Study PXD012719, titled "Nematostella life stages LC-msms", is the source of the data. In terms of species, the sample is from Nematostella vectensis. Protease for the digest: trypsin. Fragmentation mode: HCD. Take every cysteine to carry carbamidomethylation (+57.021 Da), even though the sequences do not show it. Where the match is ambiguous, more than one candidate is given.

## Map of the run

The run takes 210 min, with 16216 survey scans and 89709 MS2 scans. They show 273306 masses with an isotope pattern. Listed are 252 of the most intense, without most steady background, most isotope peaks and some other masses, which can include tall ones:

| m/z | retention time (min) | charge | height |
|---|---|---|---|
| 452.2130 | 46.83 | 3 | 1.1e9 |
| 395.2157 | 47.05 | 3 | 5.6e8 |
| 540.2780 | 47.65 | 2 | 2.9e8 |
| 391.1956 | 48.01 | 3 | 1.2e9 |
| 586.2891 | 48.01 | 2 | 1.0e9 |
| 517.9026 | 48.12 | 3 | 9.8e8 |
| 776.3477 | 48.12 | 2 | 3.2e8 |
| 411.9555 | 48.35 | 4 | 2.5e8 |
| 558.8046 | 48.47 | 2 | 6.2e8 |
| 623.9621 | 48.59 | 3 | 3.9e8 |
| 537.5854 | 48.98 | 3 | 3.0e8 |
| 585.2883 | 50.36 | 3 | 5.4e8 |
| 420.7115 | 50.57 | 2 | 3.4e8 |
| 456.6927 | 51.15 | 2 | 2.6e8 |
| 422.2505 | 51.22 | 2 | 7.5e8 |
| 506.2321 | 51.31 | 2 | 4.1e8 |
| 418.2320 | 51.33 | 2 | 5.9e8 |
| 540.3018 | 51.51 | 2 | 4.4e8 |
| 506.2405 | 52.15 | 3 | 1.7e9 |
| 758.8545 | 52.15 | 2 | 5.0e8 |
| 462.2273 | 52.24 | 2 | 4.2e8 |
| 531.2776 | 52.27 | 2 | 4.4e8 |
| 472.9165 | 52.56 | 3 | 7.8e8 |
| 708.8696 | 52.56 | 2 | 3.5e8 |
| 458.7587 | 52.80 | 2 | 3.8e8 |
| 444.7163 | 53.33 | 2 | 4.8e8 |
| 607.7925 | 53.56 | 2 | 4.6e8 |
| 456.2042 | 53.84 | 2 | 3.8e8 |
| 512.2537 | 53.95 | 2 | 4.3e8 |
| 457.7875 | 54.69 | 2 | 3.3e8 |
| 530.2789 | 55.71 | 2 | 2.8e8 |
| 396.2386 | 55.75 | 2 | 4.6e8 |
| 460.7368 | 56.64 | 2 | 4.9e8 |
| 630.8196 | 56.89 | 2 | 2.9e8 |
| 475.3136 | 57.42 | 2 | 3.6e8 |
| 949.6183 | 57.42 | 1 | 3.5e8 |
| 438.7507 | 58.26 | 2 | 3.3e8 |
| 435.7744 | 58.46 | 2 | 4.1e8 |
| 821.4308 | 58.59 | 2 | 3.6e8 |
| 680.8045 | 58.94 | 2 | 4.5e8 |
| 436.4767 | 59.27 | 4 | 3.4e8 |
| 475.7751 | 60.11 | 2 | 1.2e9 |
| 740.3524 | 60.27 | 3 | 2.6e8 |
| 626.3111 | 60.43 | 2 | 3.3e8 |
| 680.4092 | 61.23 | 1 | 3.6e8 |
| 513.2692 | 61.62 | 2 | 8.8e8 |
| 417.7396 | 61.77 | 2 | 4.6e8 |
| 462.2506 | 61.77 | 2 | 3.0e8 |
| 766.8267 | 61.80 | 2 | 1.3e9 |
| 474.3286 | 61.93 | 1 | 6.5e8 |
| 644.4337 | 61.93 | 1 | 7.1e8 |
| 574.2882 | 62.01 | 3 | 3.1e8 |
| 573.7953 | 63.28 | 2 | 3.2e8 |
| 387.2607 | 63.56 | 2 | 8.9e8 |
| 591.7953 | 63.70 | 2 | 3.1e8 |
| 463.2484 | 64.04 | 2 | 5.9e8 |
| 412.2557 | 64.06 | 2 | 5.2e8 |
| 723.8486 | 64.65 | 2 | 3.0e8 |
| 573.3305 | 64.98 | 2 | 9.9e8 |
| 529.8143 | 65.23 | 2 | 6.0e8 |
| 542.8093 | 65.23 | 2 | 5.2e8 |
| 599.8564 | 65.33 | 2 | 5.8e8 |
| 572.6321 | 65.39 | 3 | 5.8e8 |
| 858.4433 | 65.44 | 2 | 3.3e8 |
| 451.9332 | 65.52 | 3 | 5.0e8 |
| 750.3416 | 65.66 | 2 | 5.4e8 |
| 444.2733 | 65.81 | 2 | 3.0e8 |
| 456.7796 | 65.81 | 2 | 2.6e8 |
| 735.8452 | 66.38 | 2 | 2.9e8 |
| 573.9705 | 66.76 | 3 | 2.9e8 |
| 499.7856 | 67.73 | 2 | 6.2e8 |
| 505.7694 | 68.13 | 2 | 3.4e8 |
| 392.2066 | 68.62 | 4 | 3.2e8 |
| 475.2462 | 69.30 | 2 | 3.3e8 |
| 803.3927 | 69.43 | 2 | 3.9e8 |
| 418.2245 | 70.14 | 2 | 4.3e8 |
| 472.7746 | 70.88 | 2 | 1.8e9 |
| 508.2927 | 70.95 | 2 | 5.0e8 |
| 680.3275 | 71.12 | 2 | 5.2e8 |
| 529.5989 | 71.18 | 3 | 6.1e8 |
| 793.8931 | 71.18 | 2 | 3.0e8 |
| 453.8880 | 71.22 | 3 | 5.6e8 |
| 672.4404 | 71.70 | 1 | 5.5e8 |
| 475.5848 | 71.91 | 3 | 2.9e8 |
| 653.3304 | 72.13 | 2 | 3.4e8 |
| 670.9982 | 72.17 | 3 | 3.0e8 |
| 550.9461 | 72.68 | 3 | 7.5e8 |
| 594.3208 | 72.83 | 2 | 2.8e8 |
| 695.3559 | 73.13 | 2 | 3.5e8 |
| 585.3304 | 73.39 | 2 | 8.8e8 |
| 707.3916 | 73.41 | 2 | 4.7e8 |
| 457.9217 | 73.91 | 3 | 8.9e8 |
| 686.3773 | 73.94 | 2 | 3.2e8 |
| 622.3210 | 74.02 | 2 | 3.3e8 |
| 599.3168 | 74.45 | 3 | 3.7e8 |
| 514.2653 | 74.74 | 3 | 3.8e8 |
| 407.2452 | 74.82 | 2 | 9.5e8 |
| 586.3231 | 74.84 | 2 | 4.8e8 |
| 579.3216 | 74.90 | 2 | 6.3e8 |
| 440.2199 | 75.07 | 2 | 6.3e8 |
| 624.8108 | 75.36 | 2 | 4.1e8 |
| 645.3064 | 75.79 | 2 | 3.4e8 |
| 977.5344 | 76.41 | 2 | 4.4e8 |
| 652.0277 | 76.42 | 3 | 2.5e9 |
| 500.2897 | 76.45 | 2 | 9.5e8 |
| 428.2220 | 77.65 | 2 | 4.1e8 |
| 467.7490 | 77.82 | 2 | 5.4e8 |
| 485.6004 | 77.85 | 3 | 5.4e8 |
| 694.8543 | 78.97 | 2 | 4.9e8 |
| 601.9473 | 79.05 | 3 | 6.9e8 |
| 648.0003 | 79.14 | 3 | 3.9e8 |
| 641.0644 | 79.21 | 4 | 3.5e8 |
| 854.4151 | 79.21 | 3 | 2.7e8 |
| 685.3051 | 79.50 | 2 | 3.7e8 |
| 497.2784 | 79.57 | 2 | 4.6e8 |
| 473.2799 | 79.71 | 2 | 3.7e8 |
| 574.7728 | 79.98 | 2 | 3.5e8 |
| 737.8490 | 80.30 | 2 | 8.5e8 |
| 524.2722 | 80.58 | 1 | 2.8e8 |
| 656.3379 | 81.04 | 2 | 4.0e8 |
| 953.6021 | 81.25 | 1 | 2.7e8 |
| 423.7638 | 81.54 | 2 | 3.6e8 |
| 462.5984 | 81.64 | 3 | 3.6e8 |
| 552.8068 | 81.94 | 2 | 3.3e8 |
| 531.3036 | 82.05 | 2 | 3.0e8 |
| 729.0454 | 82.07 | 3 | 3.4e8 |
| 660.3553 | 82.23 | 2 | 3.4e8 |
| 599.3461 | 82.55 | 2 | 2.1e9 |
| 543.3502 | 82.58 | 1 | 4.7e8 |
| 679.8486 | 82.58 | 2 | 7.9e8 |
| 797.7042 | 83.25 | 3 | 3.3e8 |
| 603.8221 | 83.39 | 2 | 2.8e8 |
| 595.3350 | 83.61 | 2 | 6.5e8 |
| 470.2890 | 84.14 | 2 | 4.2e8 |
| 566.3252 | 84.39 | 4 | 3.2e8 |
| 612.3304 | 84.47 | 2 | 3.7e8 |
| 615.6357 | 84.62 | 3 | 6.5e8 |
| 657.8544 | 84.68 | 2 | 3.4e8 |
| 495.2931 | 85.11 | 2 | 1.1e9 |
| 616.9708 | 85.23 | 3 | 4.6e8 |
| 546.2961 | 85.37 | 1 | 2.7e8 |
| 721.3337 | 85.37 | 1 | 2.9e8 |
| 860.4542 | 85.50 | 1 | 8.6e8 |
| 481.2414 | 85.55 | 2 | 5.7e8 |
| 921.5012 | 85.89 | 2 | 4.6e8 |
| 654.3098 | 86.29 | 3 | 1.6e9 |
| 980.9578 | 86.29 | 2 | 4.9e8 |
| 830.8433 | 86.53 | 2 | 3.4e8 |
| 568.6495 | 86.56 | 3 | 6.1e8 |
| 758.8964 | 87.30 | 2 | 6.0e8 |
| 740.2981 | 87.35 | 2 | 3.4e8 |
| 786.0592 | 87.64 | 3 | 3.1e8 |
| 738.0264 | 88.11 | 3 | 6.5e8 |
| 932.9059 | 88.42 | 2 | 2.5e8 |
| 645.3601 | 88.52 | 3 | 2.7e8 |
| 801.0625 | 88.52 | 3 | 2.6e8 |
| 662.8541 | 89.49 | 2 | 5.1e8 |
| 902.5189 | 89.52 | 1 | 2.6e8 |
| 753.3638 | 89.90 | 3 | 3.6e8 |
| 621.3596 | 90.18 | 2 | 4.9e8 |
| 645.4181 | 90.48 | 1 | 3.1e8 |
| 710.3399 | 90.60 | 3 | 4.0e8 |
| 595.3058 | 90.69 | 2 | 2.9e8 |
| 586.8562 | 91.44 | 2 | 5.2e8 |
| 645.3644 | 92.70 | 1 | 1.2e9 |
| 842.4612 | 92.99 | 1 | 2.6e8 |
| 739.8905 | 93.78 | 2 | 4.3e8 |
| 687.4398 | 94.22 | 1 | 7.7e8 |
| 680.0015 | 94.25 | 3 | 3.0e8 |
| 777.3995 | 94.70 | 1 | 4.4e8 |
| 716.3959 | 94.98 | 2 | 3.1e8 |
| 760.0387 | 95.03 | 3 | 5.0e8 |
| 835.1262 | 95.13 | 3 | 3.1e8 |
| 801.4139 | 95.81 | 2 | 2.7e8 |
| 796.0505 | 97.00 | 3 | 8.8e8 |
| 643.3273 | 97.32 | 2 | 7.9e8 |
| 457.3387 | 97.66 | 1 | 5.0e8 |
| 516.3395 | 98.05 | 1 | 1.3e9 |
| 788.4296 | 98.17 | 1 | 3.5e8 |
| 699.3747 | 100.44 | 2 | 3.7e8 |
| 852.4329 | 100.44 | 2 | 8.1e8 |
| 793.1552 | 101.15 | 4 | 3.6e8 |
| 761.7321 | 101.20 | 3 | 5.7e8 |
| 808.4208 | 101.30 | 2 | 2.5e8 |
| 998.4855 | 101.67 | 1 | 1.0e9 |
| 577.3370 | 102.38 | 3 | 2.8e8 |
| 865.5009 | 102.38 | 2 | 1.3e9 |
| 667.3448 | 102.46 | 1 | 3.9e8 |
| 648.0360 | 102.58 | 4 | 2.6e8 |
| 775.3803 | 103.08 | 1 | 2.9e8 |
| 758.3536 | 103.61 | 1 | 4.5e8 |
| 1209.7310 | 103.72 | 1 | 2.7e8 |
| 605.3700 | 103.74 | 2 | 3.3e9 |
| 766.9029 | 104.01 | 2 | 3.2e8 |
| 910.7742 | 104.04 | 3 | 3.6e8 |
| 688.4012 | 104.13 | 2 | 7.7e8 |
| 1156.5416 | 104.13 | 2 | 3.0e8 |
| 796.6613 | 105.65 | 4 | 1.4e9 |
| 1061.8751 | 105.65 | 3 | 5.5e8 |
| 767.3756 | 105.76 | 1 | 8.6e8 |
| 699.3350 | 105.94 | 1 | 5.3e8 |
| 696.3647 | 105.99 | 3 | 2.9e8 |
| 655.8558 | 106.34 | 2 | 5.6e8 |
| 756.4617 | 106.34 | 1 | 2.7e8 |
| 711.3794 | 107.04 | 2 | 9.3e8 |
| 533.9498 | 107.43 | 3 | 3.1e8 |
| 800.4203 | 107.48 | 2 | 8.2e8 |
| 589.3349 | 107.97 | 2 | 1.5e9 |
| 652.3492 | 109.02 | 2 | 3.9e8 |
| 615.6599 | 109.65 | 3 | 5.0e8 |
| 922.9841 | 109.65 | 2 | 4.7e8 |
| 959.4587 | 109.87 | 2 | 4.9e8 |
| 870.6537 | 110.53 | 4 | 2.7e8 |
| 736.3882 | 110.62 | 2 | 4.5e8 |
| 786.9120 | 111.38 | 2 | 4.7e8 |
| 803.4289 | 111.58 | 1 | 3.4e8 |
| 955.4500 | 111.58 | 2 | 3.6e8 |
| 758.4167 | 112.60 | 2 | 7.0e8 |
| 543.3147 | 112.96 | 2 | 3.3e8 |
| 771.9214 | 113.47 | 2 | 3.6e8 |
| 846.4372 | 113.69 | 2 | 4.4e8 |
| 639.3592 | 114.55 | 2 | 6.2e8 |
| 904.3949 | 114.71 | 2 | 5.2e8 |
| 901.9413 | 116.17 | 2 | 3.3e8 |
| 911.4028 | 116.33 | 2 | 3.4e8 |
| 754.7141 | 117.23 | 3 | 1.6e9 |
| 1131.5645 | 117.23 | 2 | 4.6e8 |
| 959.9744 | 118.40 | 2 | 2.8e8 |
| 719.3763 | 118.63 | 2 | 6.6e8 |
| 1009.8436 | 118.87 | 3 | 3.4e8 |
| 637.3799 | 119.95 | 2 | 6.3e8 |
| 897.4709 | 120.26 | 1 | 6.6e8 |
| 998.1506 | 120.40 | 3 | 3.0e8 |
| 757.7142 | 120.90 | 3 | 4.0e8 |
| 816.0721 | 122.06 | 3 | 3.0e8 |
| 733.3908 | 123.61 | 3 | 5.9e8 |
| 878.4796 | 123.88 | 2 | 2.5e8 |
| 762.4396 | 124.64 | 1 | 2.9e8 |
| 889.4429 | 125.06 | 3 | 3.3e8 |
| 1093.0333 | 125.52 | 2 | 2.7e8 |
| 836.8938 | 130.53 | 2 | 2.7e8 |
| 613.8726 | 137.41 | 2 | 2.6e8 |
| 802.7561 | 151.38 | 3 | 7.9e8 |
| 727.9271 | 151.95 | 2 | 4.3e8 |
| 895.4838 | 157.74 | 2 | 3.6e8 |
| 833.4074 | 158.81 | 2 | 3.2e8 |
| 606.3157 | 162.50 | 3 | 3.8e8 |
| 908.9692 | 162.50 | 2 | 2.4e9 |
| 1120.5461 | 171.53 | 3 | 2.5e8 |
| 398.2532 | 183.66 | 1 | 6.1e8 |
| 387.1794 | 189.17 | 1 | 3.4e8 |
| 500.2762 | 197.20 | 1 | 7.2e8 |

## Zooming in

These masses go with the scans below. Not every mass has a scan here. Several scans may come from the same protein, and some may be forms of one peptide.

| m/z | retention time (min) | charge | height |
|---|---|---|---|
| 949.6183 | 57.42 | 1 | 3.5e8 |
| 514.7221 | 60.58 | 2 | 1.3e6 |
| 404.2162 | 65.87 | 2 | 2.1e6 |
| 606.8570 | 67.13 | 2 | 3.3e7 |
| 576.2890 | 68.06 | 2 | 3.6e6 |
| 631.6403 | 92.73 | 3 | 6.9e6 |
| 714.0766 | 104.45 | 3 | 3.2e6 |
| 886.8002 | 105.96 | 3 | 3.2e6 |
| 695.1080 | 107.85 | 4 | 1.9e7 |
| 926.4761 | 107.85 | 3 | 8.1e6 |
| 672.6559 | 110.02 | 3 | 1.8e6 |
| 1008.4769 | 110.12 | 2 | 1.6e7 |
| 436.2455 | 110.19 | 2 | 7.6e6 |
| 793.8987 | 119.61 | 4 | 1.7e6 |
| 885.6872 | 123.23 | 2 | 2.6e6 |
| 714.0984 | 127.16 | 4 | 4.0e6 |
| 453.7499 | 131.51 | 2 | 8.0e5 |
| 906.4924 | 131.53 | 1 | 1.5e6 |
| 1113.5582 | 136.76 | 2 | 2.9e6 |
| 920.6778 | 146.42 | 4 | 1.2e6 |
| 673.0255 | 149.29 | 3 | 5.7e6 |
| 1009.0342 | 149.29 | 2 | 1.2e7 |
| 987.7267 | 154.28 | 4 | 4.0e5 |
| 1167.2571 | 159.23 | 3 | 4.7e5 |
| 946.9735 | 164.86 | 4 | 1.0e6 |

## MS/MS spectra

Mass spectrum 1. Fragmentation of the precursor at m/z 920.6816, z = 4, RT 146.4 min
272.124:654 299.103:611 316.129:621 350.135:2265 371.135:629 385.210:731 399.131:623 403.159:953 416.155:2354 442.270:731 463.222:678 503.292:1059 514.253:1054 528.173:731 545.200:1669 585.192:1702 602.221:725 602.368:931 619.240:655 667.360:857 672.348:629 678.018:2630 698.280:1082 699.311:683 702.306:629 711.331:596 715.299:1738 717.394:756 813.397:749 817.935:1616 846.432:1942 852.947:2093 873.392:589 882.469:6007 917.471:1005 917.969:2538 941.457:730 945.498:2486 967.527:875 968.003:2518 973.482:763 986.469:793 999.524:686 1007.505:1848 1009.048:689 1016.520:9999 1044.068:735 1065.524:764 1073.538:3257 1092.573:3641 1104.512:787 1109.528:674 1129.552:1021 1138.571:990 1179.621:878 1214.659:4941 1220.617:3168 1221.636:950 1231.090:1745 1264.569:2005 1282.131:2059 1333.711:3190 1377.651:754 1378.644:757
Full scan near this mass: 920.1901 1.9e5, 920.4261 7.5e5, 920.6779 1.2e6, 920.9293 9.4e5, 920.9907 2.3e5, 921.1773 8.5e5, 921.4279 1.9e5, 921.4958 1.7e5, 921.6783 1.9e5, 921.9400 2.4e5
Candidate: DNWEGITDWTDAENPTEASNVLQFVEDVKEAR selected as M+1
Estimated confidence: very high
Source protein: Peroxisomal multifunctional enzyme type 2 (NEMVEDRAFT_v1g217427, A7STV7)
Peak identities: int. WE 316.13; b3-NH3 399.13; int. TDW 403.16; b3 416.16; y4 503.29; b4-NH3 528.17; b4 545.20; b5-NH3 585.19; b5 602.22; y5 602.37; y11++ 667.36; y18+++ 678.02; b6-NH3 698.28; b6 715.30; y6 717.39; y7 846.43; y15++ 852.95; y16++ 917.47; y16++ iso1 917.97; y8 945.50; y17++ 968.00; y18-H2O++ 1007.51; y18++ 1016.52; y19++ 1073.54; y9 1092.57; y20-NH3++ 1129.55; y10 1220.62; y22++ 1231.09; y11 1333.71

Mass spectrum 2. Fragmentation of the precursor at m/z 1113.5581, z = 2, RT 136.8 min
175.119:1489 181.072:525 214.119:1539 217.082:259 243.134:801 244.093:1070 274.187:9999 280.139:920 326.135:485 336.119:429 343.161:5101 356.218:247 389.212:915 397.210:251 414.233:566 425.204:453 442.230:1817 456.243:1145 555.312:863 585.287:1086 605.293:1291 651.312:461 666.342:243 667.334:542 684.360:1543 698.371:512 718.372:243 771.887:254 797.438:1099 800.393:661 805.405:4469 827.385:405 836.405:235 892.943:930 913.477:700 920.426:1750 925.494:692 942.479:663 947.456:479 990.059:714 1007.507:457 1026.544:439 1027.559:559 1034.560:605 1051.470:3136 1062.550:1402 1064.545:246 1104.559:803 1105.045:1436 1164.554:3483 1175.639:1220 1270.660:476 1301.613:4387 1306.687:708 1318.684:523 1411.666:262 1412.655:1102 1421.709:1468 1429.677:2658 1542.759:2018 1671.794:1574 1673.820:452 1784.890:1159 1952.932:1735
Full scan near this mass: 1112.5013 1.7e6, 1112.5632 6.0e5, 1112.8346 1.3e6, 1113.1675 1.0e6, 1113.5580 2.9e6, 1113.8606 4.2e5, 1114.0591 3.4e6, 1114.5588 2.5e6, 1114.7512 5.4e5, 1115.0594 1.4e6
Candidate: QLQSNILQGSQHSADKGTWK
Estimated confidence: very low
Source protein: K Homology domain-containing protein (NEMVEDRAFT_v1g206778, A7S4Q8), if the peptide is right
Peak identities: y12++ 651.31; b6-H2O 666.34; b6-NH3 667.33; b6 684.36; y14++ 771.89; b7 797.44; y7 805.41; b8 925.49; b18++ 947.46; p-H2O++ 1104.56; p-NH3++ 1105.05; y12 1301.61; y13-H2O 1411.67; y13-NH3 1412.66; b13 1421.71; y13 1429.68; y14 1542.76

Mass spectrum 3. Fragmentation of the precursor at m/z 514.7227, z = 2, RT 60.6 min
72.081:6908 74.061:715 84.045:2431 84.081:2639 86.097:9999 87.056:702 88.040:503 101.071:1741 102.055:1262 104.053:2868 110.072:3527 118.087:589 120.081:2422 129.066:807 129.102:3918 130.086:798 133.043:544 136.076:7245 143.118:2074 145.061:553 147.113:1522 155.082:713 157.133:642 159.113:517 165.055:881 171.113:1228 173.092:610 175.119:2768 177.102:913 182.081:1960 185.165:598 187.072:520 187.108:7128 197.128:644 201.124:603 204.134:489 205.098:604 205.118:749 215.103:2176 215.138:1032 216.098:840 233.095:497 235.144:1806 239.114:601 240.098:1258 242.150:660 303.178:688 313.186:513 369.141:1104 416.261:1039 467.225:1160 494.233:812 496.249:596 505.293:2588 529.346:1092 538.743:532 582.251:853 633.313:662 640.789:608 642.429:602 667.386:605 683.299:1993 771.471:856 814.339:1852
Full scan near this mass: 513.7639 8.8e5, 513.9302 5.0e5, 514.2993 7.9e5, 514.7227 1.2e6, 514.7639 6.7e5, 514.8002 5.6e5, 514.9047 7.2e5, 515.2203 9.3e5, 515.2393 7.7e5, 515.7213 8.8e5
Candidate: DVMTDYER
Estimated confidence: very high
Source protein: PX domain-containing protein (NEMVEDRAFT_v1g246794, A7SQP0)
Peak identities: V immonium 72.08; T immonium 74.06; E-H2O immonium 84.05; a1 88.04; E immonium 102.06; M immonium 104.05; Y immonium 136.08; y1 175.12; a2 187.11; b2 215.10; y3 467.23; y4 582.25; y5 683.30; y6 814.34

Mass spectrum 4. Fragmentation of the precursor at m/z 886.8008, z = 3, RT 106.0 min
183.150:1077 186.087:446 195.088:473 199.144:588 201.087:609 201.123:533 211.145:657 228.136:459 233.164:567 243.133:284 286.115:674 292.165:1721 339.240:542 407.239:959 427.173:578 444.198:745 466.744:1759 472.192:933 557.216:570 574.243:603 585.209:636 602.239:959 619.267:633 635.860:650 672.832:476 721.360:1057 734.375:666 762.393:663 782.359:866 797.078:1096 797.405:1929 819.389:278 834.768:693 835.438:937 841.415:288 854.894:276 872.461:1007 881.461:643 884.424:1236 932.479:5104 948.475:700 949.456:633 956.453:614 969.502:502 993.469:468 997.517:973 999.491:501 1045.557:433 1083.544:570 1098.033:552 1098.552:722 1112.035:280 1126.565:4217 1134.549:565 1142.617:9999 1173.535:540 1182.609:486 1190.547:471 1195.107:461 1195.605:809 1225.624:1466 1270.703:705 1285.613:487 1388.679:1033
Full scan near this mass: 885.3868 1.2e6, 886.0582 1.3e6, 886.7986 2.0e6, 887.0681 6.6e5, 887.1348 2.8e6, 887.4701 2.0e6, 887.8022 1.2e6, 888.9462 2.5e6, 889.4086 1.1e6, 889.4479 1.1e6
Candidate: [Carbamyl]-LLHGEQYLEVYKPLPTSGSITNR
Estimated confidence: moderate
Source protein: Peroxisomal multifunctional enzyme type 2 (NEMVEDRAFT_v1g217427, A7STV7), if the peptide is right
Peak identities: int. PL-CO 183.15; int. HG 195.09; int. SI 201.12; int. PL 211.15; int. LE 243.13; int. YK 292.17; int. KPL 339.24; b3 407.24; y9++ 466.74; y12++ 635.86; b6 721.36; y7 734.38; y21+++ 797.08; y22+++ 834.77; y8 835.44; b7 884.42; y9 932.48; b8 997.52; y10 1045.56; a9 1098.55; b9 1126.57; y11 1142.62; y21++ 1195.11; y21++ iso1 1195.61; b10 1225.62; y12 1270.70; b11 1388.68

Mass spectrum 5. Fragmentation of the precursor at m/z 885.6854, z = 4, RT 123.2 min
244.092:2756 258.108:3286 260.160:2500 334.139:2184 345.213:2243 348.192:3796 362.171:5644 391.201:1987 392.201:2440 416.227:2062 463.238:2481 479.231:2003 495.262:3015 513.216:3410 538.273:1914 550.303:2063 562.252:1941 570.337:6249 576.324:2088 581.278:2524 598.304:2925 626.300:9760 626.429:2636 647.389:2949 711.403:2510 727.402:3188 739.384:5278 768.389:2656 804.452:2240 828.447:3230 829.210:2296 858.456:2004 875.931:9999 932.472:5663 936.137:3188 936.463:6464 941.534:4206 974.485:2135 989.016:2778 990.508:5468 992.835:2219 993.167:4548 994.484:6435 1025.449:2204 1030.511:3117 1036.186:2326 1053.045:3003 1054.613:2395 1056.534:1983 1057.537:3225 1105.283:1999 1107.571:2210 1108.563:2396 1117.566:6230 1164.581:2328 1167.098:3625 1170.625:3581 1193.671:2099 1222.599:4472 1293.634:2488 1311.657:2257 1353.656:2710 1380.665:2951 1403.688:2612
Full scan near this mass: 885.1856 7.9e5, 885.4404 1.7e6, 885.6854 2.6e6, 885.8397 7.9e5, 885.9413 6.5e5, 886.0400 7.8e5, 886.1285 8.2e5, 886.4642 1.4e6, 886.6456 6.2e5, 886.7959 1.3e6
Candidate: VDFAEGLTDEQVEQLIGNFKDETTCKPANIR selected as M+2
Estimated confidence: high
Source protein: K Homology domain-containing protein (NEMVEDRAFT_v1g206778, A7S4Q8)
Peak identities: int. AEG 258.11; int. DFA 334.14; b3 362.17; int. FKD 391.20; b5 562.25; y5 570.34; y7 858.46; y15++ 875.93; y16++ 932.47; y24+++ 936.14; y17++ 989.02; y26+++ 992.84; y26+++ iso1 993.17; y18++ 1053.05; b20++ 1117.57; y20++ 1167.10; y24++ 1403.69

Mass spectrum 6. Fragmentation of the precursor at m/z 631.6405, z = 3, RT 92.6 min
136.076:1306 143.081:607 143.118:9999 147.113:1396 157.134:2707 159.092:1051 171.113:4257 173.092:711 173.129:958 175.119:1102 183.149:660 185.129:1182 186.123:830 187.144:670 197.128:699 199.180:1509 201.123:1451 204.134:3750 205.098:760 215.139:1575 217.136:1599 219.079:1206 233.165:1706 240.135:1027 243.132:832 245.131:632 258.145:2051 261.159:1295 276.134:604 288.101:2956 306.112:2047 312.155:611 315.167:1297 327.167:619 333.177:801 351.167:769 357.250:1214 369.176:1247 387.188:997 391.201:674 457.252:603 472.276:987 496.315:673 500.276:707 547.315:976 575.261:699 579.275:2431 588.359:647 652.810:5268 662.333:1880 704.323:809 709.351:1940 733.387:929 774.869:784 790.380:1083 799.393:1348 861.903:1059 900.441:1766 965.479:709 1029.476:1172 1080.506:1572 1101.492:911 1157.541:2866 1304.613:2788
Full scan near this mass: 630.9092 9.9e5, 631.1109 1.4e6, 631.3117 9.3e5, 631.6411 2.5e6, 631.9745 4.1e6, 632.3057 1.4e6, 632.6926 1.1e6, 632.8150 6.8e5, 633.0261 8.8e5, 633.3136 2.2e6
Candidate: GLSSMIFGAETHDTLEGK
Estimated confidence: very high
Source protein: PX domain-containing protein (NEMVEDRAFT_v1g246794, A7SQP0)
Peak identities: a2 143.12; y1 147.11; b2 171.11; int. LS-CO 173.13; y2-H2O 186.12; int. TL-CO 187.14; int. TL-H2O 197.13; int. LS 201.12; y2 204.13; int. FG 205.10; int. TL 215.14; int. MI-CO 217.14; int. SM 219.08; int. IF-CO 233.17; b3-H2O 240.14; int. LE 243.13; int. MI 245.13; b3 258.15; int. IF 261.16; int. FGA 276.13; int. SSM-H2O 288.10; int. SSM 306.11; y3-H2O 315.17; b4-H2O 327.17; y3 333.18; y11++ 579.28; y12++ 652.81; y6 662.33; y13++ 709.35; y14++ 774.87; y7 799.39; y16++ 861.90; y8 900.44; y9 1029.48; y11 1157.54; y12 1304.61

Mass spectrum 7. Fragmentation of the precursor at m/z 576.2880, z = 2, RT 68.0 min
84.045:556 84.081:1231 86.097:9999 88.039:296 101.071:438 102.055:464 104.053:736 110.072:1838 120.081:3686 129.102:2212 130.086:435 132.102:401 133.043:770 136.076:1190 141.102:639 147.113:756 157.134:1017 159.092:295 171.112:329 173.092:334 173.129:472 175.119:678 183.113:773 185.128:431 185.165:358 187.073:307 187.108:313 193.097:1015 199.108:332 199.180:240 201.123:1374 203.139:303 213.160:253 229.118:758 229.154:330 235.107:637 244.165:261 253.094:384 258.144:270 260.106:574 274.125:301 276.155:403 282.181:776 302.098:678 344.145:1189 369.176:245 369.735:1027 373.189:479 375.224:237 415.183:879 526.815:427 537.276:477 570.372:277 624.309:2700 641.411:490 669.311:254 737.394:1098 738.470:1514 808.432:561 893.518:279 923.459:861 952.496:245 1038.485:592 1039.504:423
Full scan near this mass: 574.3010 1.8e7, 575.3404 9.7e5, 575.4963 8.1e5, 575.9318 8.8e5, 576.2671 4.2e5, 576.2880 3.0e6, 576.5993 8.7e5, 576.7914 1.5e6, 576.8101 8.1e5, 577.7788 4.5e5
Candidate: IDDAISTFNR
Estimated confidence: very high
Source protein: Metalloendopeptidase (NEMVEDRAFT_v1g232813, A7S728)
Peak identities: L/I immonium 86.10; D immonium 88.04; F immonium 120.08; int. AI-CO 157.13; y1 175.12; int. AI 185.13; int. DA 187.07; a2 201.12; b2 229.12; int. DDA 302.10; b3 344.15; b4 415.18; y4 537.28; y5 624.31; y6 737.39; y7 808.43; y8 923.46; y9 1038.49

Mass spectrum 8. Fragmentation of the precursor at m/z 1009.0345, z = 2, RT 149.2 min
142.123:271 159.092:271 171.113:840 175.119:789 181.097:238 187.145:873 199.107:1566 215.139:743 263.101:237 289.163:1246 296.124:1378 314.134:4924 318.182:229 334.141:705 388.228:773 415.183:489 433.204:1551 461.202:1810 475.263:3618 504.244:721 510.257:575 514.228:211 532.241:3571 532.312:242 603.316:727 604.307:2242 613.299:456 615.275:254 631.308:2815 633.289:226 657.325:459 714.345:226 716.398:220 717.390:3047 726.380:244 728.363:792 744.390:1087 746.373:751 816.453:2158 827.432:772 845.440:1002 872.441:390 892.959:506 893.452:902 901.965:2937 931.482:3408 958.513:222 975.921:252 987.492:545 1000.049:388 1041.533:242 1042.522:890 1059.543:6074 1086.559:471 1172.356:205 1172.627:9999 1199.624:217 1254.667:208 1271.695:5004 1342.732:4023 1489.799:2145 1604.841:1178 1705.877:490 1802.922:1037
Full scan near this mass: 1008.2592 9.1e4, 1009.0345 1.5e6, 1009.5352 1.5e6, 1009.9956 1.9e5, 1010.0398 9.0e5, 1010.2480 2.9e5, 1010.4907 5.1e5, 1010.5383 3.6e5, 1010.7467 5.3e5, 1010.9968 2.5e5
Candidate: LTPTDFAVLQDVLESVNR
Estimated confidence: very high
Source protein: DED domain-containing protein (NEMVEDRAFT_v1g238813, A7RJV4)
Peak identities: int. AV 171.11; y1 175.12; int. TP-H2O 181.10; a2 187.15; int. TP 199.11; b2 215.14; int. DF 263.10; y2 289.16; int. PTD-H2O 296.12; int. PTD 314.13; int. FAV 318.18; int. DFA 334.14; y3 388.23; int. TPTD 415.18; int. PTDF 461.20; y4 475.26; b5-H2O 510.26; int. PTDFA 532.24; y5 604.31; int. PTDFAV 631.31; b6-H2O 657.33; y6 717.39; b7-H2O 728.36; b7 746.37; y7 816.45; b8-H2O 827.43; b8 845.44; y16-H2O++ 892.96; y16-NH3++ 893.45; y16++ 901.97; y8 931.48; y9-H2O 1041.53; y9-NH3 1042.52; y9 1059.54; y10 1172.63; y11-NH3 1254.67; y11 1271.70; y12 1342.73; y13 1489.80; y14 1604.84; y15 1705.88; y16 1802.92

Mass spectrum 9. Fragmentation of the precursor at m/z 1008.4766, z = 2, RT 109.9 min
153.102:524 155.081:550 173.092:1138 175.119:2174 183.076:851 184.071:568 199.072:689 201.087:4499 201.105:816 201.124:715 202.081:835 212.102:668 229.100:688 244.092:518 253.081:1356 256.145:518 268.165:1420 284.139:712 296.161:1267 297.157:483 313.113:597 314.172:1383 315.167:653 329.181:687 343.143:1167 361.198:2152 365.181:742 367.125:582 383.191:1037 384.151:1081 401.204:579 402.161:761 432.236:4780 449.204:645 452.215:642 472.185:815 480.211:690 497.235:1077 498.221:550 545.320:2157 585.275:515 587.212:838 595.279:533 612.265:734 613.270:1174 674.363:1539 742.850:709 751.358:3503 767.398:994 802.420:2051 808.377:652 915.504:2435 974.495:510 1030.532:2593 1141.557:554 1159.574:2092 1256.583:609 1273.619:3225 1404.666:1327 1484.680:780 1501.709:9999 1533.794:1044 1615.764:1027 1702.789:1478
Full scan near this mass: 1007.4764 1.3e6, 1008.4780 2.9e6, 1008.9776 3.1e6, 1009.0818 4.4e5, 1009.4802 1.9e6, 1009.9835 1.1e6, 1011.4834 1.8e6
Candidate: EAISNPMNEDLQEIAWR
Estimated confidence: very high
Source protein: CYRIA/CYRIB Rac1 binding domain-containing protein (NEMVEDRAFT_v1g237060, A7SA43)
Peak identities: a2 173.09; y1 175.12; b2-H2O 183.08; int. SN-H2O 184.07; b2 201.09; int. PM-CO 201.11; int. IS 201.12; int. SN 202.08; int. NP 212.10; int. PM 229.10; int. NE 244.09; b3-H2O 296.16; int. ISN-H2O 297.16; b3 314.17; int. ISN 315.17; int. NPM 343.14; y2 361.20; b4-H2O 383.19; b4 401.20; y3 432.24; int. PMNE 472.19; b5-H2O 497.24; b5-NH3 498.22; y4 545.32; int. PMNED 587.21; b6-NH3 595.28; y5 674.36; y12-NH3++ 742.85; y12++ 751.36; y6 802.42; y13++ 808.38; y7 915.50; y8 1030.53; y9-H2O 1141.56; y9 1159.57; y10-NH3 1256.58; y10 1273.62; y11 1404.67; y12-NH3 1484.68; y12 1501.71; y13 1615.76; y14 1702.79

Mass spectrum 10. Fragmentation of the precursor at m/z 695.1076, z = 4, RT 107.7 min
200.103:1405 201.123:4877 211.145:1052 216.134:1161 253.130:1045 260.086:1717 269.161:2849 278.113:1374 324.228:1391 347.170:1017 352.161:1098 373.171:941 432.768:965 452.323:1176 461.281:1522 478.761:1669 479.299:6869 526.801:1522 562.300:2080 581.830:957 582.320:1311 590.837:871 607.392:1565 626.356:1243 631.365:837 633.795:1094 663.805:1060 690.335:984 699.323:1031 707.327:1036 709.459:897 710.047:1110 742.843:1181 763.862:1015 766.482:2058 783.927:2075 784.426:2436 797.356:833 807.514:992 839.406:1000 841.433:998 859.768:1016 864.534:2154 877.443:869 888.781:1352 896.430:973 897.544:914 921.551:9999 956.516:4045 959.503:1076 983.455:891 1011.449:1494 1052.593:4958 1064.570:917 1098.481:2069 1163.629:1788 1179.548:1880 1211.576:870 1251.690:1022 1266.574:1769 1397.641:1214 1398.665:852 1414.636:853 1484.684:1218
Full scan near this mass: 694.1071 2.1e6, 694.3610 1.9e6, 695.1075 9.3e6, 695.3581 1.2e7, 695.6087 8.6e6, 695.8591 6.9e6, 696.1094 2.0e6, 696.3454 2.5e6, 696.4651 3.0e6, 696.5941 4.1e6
Candidate: LSGDYNPLHVDPAFAQMGGLSKPILH
Estimated confidence: very high
Source protein: Peroxisomal multifunctional enzyme type 2 (NEMVEDRAFT_v1g217427, A7STV7)
Peak identities: int. AQ 200.10; b2 201.12; int. PL 211.15; int. SK 216.13; int. SGD 260.09; y2 269.16; int. YN 278.11; int. PIL 324.23; int. FAQ 347.17; int. HVD 352.16; b4 373.17; y8++ 432.77; int. KPIL 452.32; y9++ 461.28; y4 479.30; y10++ 526.80; int. PLHVD 562.30; y11-H2O++ 581.83; y11-NH3++ 582.32; y11++ 590.84; y5 607.39; y12++ 626.36; b13++ 690.34; y20+++ 710.05; b14++ 763.86; y15++ 783.93; y15++ iso1 784.43; y7 807.51; y16++ 841.43; y24+++ 859.77; y8 864.53; y25+++ 888.78; y9 921.55; y18++ 959.50; y10 1052.59; y20++ 1064.57; y11-NH3 1163.63; b11 1211.58; y12 1251.69

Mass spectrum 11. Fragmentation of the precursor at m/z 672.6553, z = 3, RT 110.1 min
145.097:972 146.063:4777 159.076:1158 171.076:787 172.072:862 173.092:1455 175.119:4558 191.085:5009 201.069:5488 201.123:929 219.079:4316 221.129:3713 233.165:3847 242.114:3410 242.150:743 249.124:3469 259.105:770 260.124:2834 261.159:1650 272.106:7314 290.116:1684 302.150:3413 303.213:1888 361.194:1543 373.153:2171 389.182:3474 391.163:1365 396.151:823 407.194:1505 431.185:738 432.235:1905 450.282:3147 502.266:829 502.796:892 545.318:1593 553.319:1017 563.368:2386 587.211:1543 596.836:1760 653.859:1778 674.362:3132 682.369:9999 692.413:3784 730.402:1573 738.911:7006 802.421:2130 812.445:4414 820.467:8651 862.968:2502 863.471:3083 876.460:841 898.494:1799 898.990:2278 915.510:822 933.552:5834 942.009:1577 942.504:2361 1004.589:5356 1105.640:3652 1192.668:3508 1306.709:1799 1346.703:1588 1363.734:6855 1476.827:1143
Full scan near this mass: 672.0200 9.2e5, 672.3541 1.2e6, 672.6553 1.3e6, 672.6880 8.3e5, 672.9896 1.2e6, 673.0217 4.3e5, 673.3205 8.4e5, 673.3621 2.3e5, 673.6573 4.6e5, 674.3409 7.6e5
The same neutral mass as scan 9, at another charge and at about the same time. Recurring here: scan 9's y1, y3, y4, y5, y6 and y7.
Candidate: EAISNPMNEDLQEIAWR
Estimated confidence: high
Source protein: CYRIA/CYRIB Rac1 binding domain-containing protein (NEMVEDRAFT_v1g237060, A7SA43)
Peak identities: a2 173.09; y1 175.12; y3 432.24; y4 545.32; y5 674.36; y6 802.42; y7 915.51

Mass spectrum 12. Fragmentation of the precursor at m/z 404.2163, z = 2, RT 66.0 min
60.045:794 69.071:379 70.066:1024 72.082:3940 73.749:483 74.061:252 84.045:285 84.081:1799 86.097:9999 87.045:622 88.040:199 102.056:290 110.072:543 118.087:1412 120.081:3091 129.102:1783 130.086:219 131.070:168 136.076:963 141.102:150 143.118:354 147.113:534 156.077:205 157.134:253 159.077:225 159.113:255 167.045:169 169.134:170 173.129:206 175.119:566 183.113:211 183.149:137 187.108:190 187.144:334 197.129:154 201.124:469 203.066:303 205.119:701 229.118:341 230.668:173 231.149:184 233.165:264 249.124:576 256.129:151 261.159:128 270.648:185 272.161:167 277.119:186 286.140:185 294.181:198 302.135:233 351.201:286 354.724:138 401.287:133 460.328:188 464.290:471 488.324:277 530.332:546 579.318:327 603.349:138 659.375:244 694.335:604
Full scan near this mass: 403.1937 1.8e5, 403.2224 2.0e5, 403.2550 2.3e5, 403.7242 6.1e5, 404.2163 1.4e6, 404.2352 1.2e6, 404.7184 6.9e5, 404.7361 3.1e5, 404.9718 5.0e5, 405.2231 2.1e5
Candidate: IDDLGFK
Estimated confidence: very high
Source protein: DED domain-containing protein (NEMVEDRAFT_v1g238813, A7RJV4)
Peak identities: K-NH3 immonium 84.08; L/I immonium 86.10; D immonium 88.04; F immonium 120.08; y1-H2O 129.10; y1-NH3 130.09; y1 147.11; a2 201.12; b2 229.12; int. DLG 286.14; y2 294.18; y3 351.20; y4 464.29; y5 579.32; y6 694.34

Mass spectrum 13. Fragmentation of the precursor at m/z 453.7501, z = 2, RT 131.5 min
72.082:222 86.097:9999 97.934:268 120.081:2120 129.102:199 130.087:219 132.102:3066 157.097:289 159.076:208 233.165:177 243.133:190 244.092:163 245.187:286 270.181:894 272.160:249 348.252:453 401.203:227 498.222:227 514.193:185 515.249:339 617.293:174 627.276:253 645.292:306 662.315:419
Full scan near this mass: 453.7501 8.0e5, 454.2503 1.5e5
Candidate: TGLENFLL
Estimated confidence: very high
Source protein: PX domain-containing protein (NEMVEDRAFT_v1g246794, A7SQP0)
Peak identities: L/I immonium 86.10; F immonium 120.08; y1 132.10; b2 159.08; int. LE 243.13; int. EN 244.09; y2 245.19; b3 272.16; b4 401.20; b5-NH3 498.22; b5 515.25; b6-NH3 645.29; b6 662.32

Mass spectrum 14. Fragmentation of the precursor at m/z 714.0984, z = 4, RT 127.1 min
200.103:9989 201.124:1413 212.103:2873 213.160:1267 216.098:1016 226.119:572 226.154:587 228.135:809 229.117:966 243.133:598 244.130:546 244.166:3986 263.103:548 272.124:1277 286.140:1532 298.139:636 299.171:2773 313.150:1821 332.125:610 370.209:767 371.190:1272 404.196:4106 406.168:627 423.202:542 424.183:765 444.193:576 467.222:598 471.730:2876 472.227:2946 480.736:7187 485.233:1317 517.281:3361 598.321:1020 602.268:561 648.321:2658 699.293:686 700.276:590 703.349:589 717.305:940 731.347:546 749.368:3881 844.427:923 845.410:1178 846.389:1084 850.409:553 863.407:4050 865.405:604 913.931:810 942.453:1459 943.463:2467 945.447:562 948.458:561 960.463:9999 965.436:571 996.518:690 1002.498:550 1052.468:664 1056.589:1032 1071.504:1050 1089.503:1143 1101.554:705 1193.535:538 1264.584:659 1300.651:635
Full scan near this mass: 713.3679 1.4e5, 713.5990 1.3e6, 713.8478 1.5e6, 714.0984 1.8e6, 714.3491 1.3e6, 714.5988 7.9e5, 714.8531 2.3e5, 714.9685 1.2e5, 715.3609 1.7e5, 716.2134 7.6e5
Candidate: not identified

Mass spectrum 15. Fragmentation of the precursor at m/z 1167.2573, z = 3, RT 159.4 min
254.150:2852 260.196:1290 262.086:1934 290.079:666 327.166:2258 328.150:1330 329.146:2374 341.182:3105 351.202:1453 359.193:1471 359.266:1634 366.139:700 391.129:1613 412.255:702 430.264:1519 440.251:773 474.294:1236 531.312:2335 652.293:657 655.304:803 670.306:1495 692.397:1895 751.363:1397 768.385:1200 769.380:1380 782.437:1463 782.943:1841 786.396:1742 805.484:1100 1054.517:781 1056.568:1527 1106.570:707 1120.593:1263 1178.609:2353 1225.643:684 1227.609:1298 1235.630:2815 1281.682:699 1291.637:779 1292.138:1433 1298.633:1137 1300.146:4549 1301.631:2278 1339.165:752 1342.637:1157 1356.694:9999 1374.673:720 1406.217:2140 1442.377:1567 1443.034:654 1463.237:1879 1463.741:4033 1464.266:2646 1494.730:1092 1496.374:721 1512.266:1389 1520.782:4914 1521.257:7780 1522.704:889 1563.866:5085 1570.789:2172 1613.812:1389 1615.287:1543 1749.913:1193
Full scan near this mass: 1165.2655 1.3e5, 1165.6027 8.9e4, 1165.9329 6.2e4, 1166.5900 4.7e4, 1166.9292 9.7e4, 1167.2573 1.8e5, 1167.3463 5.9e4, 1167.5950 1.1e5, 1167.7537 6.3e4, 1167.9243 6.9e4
Candidate: LSASVDNVLEDDELTFADPLKEYQLFADVLK selected as M+2
Estimated confidence: very high
Source protein: PX domain-containing protein (NEMVEDRAFT_v1g246794, A7SQP0)
Peak identities: b3-H2O 254.15; y2 260.20; int. VDN 329.15; b4-H2O 341.18; b4 359.19; y3 359.27; b5-H2O 440.25; y4 474.29; b7-NH3 670.31; y6 692.40; b8-H2O 768.39; b8-NH3 769.38; y13++ 782.44; y13++ iso1 782.94; b8 786.40; y7 805.48; y19++ 1120.59; y10 1225.64; y21++ 1235.63; y22-NH3++ 1291.64; y22-NH3++ iso1 1292.14; y22++ 1300.15; y23++ 1356.69; y24++ 1406.22; y25++ 1463.24; y25++ iso1 1463.74; y26-NH3++ 1512.27; y13 1563.87; y28++ 1613.81; y15 1749.91

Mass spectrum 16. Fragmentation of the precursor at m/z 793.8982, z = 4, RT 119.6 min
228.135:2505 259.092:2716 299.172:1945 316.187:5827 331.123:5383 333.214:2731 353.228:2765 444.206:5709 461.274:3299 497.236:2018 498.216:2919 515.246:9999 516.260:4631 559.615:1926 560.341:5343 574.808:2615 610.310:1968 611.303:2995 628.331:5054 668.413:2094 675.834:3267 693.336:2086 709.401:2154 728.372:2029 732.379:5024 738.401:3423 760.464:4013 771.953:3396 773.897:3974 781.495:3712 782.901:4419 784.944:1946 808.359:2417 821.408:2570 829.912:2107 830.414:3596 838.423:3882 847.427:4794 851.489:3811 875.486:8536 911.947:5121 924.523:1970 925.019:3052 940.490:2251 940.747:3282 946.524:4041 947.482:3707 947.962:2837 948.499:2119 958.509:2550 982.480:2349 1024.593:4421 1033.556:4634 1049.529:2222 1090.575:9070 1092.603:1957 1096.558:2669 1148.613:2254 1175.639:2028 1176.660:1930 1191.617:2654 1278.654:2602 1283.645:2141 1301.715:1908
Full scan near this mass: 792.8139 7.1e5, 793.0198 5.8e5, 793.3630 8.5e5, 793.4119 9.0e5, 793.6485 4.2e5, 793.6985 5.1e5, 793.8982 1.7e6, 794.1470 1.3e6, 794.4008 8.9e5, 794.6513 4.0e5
Candidate: GHGAQELDKLVSDLTEEASTGSADSIVQSVK selected as M+1
Estimated confidence: very high
Source protein: Tudor domain-containing protein (NEMVEDRAFT_v1g214512, A7SMF2)
Peak identities: int. VQ 228.14; int. EE 259.09; y3-NH3 316.19; int. GSAD 331.12; y3 333.21; y4 461.27; y5 560.34; b11++ 574.81; b13++ 675.83; b7 693.34; b14++ 732.38; y7 760.46; b15-H2O++ 773.90; b15++ 782.90; b8 808.36; b16-H2O++ 838.42; b16++ 847.43; y8 875.49; b17++ 911.95; y9 946.52; b19-NH3++ 982.48; y10 1033.56; b10 1049.53; y11 1090.58; b11 1148.61; y12 1191.62; y13 1278.65

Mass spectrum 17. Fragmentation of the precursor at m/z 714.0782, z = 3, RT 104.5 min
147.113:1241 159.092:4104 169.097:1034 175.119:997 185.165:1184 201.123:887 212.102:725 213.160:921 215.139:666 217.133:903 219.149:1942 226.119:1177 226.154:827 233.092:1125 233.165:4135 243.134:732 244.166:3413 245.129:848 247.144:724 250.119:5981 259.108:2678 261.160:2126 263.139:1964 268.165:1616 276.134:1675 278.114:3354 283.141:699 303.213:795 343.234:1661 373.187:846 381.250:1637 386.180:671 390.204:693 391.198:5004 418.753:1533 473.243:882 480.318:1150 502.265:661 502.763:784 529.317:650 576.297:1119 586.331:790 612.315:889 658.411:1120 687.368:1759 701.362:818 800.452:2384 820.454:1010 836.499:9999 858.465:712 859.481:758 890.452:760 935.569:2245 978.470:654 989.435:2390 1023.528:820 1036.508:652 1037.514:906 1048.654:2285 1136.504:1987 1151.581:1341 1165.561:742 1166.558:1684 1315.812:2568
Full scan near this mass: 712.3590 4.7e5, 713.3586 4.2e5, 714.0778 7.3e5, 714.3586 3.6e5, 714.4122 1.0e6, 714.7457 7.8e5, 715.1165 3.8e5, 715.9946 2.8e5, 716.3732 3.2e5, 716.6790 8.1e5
Candidate: NYLVATYPAVIVPPLPEKR
Estimated confidence: very high
Source protein: PX domain-containing protein (NEMVEDRAFT_v1g246794, A7SQP0)
Peak identities: y1 175.12; a2 250.12; int. PAV 268.17; b2 278.11; y2 303.21; b3-H2O 373.19; int. PAVI 381.25; b3 391.20; y7++ 418.75; b4-NH3 473.24; int. PAVIV 480.32; y12++ 658.41; y7 836.50; y8 935.57; y9 1048.65; y12 1315.81

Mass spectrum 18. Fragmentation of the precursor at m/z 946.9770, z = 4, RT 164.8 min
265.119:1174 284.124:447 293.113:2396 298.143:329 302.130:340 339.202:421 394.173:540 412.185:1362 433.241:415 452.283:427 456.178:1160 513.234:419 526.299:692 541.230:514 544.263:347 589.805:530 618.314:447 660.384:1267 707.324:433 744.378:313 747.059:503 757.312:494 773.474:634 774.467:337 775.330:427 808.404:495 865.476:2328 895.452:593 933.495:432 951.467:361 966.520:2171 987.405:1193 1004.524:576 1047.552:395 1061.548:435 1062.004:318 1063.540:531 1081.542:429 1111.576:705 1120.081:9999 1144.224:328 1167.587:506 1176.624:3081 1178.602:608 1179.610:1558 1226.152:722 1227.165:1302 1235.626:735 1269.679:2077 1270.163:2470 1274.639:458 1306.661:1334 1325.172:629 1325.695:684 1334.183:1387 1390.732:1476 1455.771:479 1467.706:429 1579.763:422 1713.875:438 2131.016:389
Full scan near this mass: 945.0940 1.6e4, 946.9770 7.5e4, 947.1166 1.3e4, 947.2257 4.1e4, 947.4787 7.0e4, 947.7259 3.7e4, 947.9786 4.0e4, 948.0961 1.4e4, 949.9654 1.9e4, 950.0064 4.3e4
Candidate: TFYEYATELESVLPQLLHALCAGPDTPIEHLEK
Estimated confidence: very high
Source protein: CYRIA/CYRIB Rac1 binding domain-containing protein (NEMVEDRAFT_v1g237060, A7SA43)
Peak identities: int. YE-CO 265.12; int. YE 293.11; int. LPQ 339.20; b3-H2O 394.17; b3 412.19; y7++ 433.24; int. LPQL 452.28; int. YEY 456.18; a4 513.23; y4 526.30; b4 541.23; y10++ 589.81; y11++ 618.31; int. PQLLHA 660.38; y20+++ 747.06; b6-H2O 757.31; b6 775.33; y7 865.48; y8 966.52; b8-H2O 987.41; y9-H2O 1063.54; y9 1081.54; y20-NH3++ 1111.58; y20++ 1120.08; y21++ 1176.62; y10 1178.60; y22++ 1226.15; y11 1235.63; y23++ 1269.68; y12 1306.66; y24-H2O++ 1325.17; y24-NH3++ 1325.70; y24++ 1334.18; y25++ 1390.73; y14 1579.76

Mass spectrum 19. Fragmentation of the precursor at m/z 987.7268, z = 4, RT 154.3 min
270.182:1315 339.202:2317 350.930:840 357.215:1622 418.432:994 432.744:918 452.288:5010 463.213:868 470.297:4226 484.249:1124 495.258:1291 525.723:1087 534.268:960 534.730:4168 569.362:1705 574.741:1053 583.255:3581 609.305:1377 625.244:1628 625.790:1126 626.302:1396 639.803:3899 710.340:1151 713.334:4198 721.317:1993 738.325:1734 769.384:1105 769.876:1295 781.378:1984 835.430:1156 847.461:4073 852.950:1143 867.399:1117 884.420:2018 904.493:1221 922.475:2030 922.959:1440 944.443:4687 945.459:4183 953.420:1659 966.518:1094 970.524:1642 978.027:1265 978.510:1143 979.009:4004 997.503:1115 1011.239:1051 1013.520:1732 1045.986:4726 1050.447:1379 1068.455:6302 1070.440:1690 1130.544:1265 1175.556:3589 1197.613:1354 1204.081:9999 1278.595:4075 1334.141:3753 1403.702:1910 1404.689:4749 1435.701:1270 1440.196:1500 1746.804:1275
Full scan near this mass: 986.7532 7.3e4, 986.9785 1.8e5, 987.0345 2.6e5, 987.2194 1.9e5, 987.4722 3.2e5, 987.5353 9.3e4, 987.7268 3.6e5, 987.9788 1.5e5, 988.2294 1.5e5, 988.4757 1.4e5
Candidate: CAAHGQLSQDPIFLGFLNMVEGWKDSVYATNFNSK selected as M+3
Estimated confidence: high
Source protein: PX domain-containing protein (NEMVEDRAFT_v1g246794, A7SQP0)
Peak identities: y4 495.26; b10-H2O++ 525.72; b10++ 534.73; b11-NH3++ 574.74; b11++ 583.26; y5 609.31; b6 625.24; b12++ 639.80; y6 710.34; b13++ 713.33; b7-NH3 721.32; b7 738.33; b14++ 769.88; y7 781.38; y16++ 922.96; y8 944.44; b9 953.42; b10-H2O 1050.45; b10 1068.46; y10 1130.54; y20++ 1175.56; y21++ 1204.08; b12 1278.60; y23++ 1334.14

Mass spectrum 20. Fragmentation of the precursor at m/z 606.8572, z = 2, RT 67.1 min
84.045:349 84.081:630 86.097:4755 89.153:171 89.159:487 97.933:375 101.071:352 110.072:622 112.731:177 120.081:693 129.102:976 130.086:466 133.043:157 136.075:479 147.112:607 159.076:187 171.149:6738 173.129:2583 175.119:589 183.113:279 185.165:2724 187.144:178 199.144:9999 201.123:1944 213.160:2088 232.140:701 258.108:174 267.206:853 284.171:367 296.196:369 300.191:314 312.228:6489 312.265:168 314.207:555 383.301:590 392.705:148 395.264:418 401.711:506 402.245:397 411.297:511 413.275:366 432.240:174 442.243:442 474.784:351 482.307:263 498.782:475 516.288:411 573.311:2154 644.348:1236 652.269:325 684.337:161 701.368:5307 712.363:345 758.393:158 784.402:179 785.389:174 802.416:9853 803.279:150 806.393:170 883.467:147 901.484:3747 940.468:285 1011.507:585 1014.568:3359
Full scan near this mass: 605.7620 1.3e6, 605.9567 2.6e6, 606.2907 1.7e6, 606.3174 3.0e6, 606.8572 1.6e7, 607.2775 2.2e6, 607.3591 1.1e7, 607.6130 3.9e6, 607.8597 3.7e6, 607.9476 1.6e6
Candidate: VVLVTGAGNGLGR
Estimated confidence: very high
Source protein: Peroxisomal multifunctional enzyme type 2 (NEMVEDRAFT_v1g217427, A7STV7)
Peak identities: L/I immonium 86.10; int. TG 159.08; a2 171.15; int. VT-CO 173.13; y1 175.12; int. VT-H2O 183.11; int. VL-CO 185.17; b2 199.14; int. VT 201.12; int. VL 213.16; y2 232.14; int. LVT-H2O 296.20; b3 312.23; int. LVT 314.21; a4 383.30; y9-H2O++ 392.71; y9++ 401.71; y4 402.25; b4 411.30; int. VLVT 413.28; y10-H2O++ 442.24; y11-H2O++ 498.78; y5 516.29; y6 573.31; y7 644.35; y8-NH3 684.34; y8 701.37; y9-H2O 784.40; y9-NH3 785.39; y9 802.42; y10-H2O 883.47; y10 901.48; y11 1014.57

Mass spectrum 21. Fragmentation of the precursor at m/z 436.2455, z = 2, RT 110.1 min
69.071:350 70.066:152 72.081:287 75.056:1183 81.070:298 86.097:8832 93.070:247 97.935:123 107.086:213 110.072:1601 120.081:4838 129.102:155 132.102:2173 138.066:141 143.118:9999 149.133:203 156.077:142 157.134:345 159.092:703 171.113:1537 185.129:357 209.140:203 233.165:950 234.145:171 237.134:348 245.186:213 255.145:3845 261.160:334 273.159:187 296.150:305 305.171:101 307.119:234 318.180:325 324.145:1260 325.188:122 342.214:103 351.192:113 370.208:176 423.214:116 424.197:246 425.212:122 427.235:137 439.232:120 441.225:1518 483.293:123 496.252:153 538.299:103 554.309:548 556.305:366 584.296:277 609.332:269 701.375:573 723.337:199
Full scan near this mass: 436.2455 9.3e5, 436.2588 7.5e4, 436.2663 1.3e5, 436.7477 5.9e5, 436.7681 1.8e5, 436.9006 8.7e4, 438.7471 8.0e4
Candidate: GIFLWHV
Estimated confidence: high
Source protein: Peroxisomal multifunctional enzyme type 2 (NEMVEDRAFT_v1g217427, A7STV7)
Peak identities: V immonium 72.08; L/I immonium 86.10; H immonium 110.07; F immonium 120.08; a2 143.12; W immonium 159.09; b2 171.11; int. IF-CO 233.17; y2-H2O 237.13; y2 255.15; int. IF 261.16; int. WH-CO 296.15; b3 318.18; int. WH 324.15; y5++ 351.19; y3-H2O 423.21; y3 441.23; y4 554.31; int. FLWH 584.30; y5 701.38

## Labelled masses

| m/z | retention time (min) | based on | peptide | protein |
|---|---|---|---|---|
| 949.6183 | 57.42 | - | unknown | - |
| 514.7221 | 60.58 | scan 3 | DVMTDYER | PX domain-containing protein (A7SQP0) |
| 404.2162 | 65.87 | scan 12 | IDDLGFK | DED domain-containing protein (A7RJV4) |
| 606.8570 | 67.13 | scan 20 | VVLVTGAGNGLGR | Peroxisomal multifunctional enzyme type 2 (A7STV7) |
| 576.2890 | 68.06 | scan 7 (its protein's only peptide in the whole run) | IDDAISTFNR | Metalloendopeptidase (A7S728) (rests on one peptide) |
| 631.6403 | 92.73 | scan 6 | GLSSMIFGAETHDTLEGK | PX domain-containing protein (A7SQP0) |
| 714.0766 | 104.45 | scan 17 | NYLVATYPAVIVPPLPEKR | PX domain-containing protein (A7SQP0) |
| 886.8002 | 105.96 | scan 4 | [Carbamyl]-LLHGEQYLEVYKPLPTSGSITNR (uncertain) | Peroxisomal multifunctional enzyme type 2 (A7STV7), if the peptide is right |
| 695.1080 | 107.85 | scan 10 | LSGDYNPLHVDPAFAQMGGLSKPILH | Peroxisomal multifunctional enzyme type 2 (A7STV7) |
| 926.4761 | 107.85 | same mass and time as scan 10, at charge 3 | LSGDYNPLHVDPAFAQMGGLSKPILH | Peroxisomal multifunctional enzyme type 2 (A7STV7) |
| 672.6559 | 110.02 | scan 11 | EAISNPMNEDLQEIAWR | CYRIA/CYRIB Rac1 binding domain-containing protein (A7SA43) |
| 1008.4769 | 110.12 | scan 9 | EAISNPMNEDLQEIAWR | CYRIA/CYRIB Rac1 binding domain-containing protein (A7SA43) |
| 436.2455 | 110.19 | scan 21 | GIFLWHV | Peroxisomal multifunctional enzyme type 2 (A7STV7) |
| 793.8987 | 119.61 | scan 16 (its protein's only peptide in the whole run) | GHGAQELDKLVSDLTEEASTGSADSIVQSVK selected as M+1 | Tudor domain-containing protein (A7SMF2) (rests on one peptide) |
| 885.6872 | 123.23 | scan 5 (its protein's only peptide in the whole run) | VDFAEGLTDEQVEQLIGNFKDETTCKPANIR selected as M+2 | K Homology domain-containing protein (A7S4Q8) (rests on one peptide) |
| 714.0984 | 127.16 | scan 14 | unknown | - |
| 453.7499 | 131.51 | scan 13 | TGLENFLL | PX domain-containing protein (A7SQP0) |
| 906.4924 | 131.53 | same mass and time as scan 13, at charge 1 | TGLENFLL | PX domain-containing protein (A7SQP0) |
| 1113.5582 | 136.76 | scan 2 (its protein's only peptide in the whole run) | QLQSNILQGSQHSADKGTWK (only a guess) | K Homology domain-containing protein (A7S4Q8), if the peptide is right (rests on one peptide) |
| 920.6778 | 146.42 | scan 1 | DNWEGITDWTDAENPTEASNVLQFVEDVKEAR selected as M+1 | Peroxisomal multifunctional enzyme type 2 (A7STV7) |
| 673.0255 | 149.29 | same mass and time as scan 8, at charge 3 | LTPTDFAVLQDVLESVNR | DED domain-containing protein (A7RJV4) |
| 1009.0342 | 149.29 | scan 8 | LTPTDFAVLQDVLESVNR | DED domain-containing protein (A7RJV4) |
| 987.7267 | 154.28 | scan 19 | CAAHGQLSQDPIFLGFLNMVEGWKDSVYATNFNSK selected as M+3 | PX domain-containing protein (A7SQP0) |
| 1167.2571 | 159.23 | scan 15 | LSASVDNVLEDDELTFADPLKEYQLFADVLK selected as M+2 | PX domain-containing protein (A7SQP0) |
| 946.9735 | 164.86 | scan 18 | TFYEYATELESVLPQLLHALCAGPDTPIEHLEK | CYRIA/CYRIB Rac1 binding domain-containing protein (A7SA43) |

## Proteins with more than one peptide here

- Scans 1, 10, 20 and 21: 4 peptides of Peroxisomal multifunctional enzyme type 2 (NEMVEDRAFT_v1g217427, A7STV7). These scans cover residues 12-24, 272-303, 499-524 and 636-642 of its 725 residues. Scan 4 may belong here too.
- Scans 3, 6, 13, 15, 17 and 19: 6 peptides of PX domain-containing protein (NEMVEDRAFT_v1g246794, A7SQP0). These scans cover residues 81-99, 122-129, 131-165, 252-282, 335-352 and 380-387 of its 428 residues.
- Scans 8 and 12: 2 peptides of DED domain-containing protein (NEMVEDRAFT_v1g238813, A7RJV4). These scans cover residues 57-74 and 352-358 of its 595 residues.
- Scans 9, 11 and 18: 2 peptides of CYRIA/CYRIB Rac1 binding domain-containing protein (NEMVEDRAFT_v1g237060, A7SA43). These scans cover residues 66-82 and 93-125 of its 325 residues.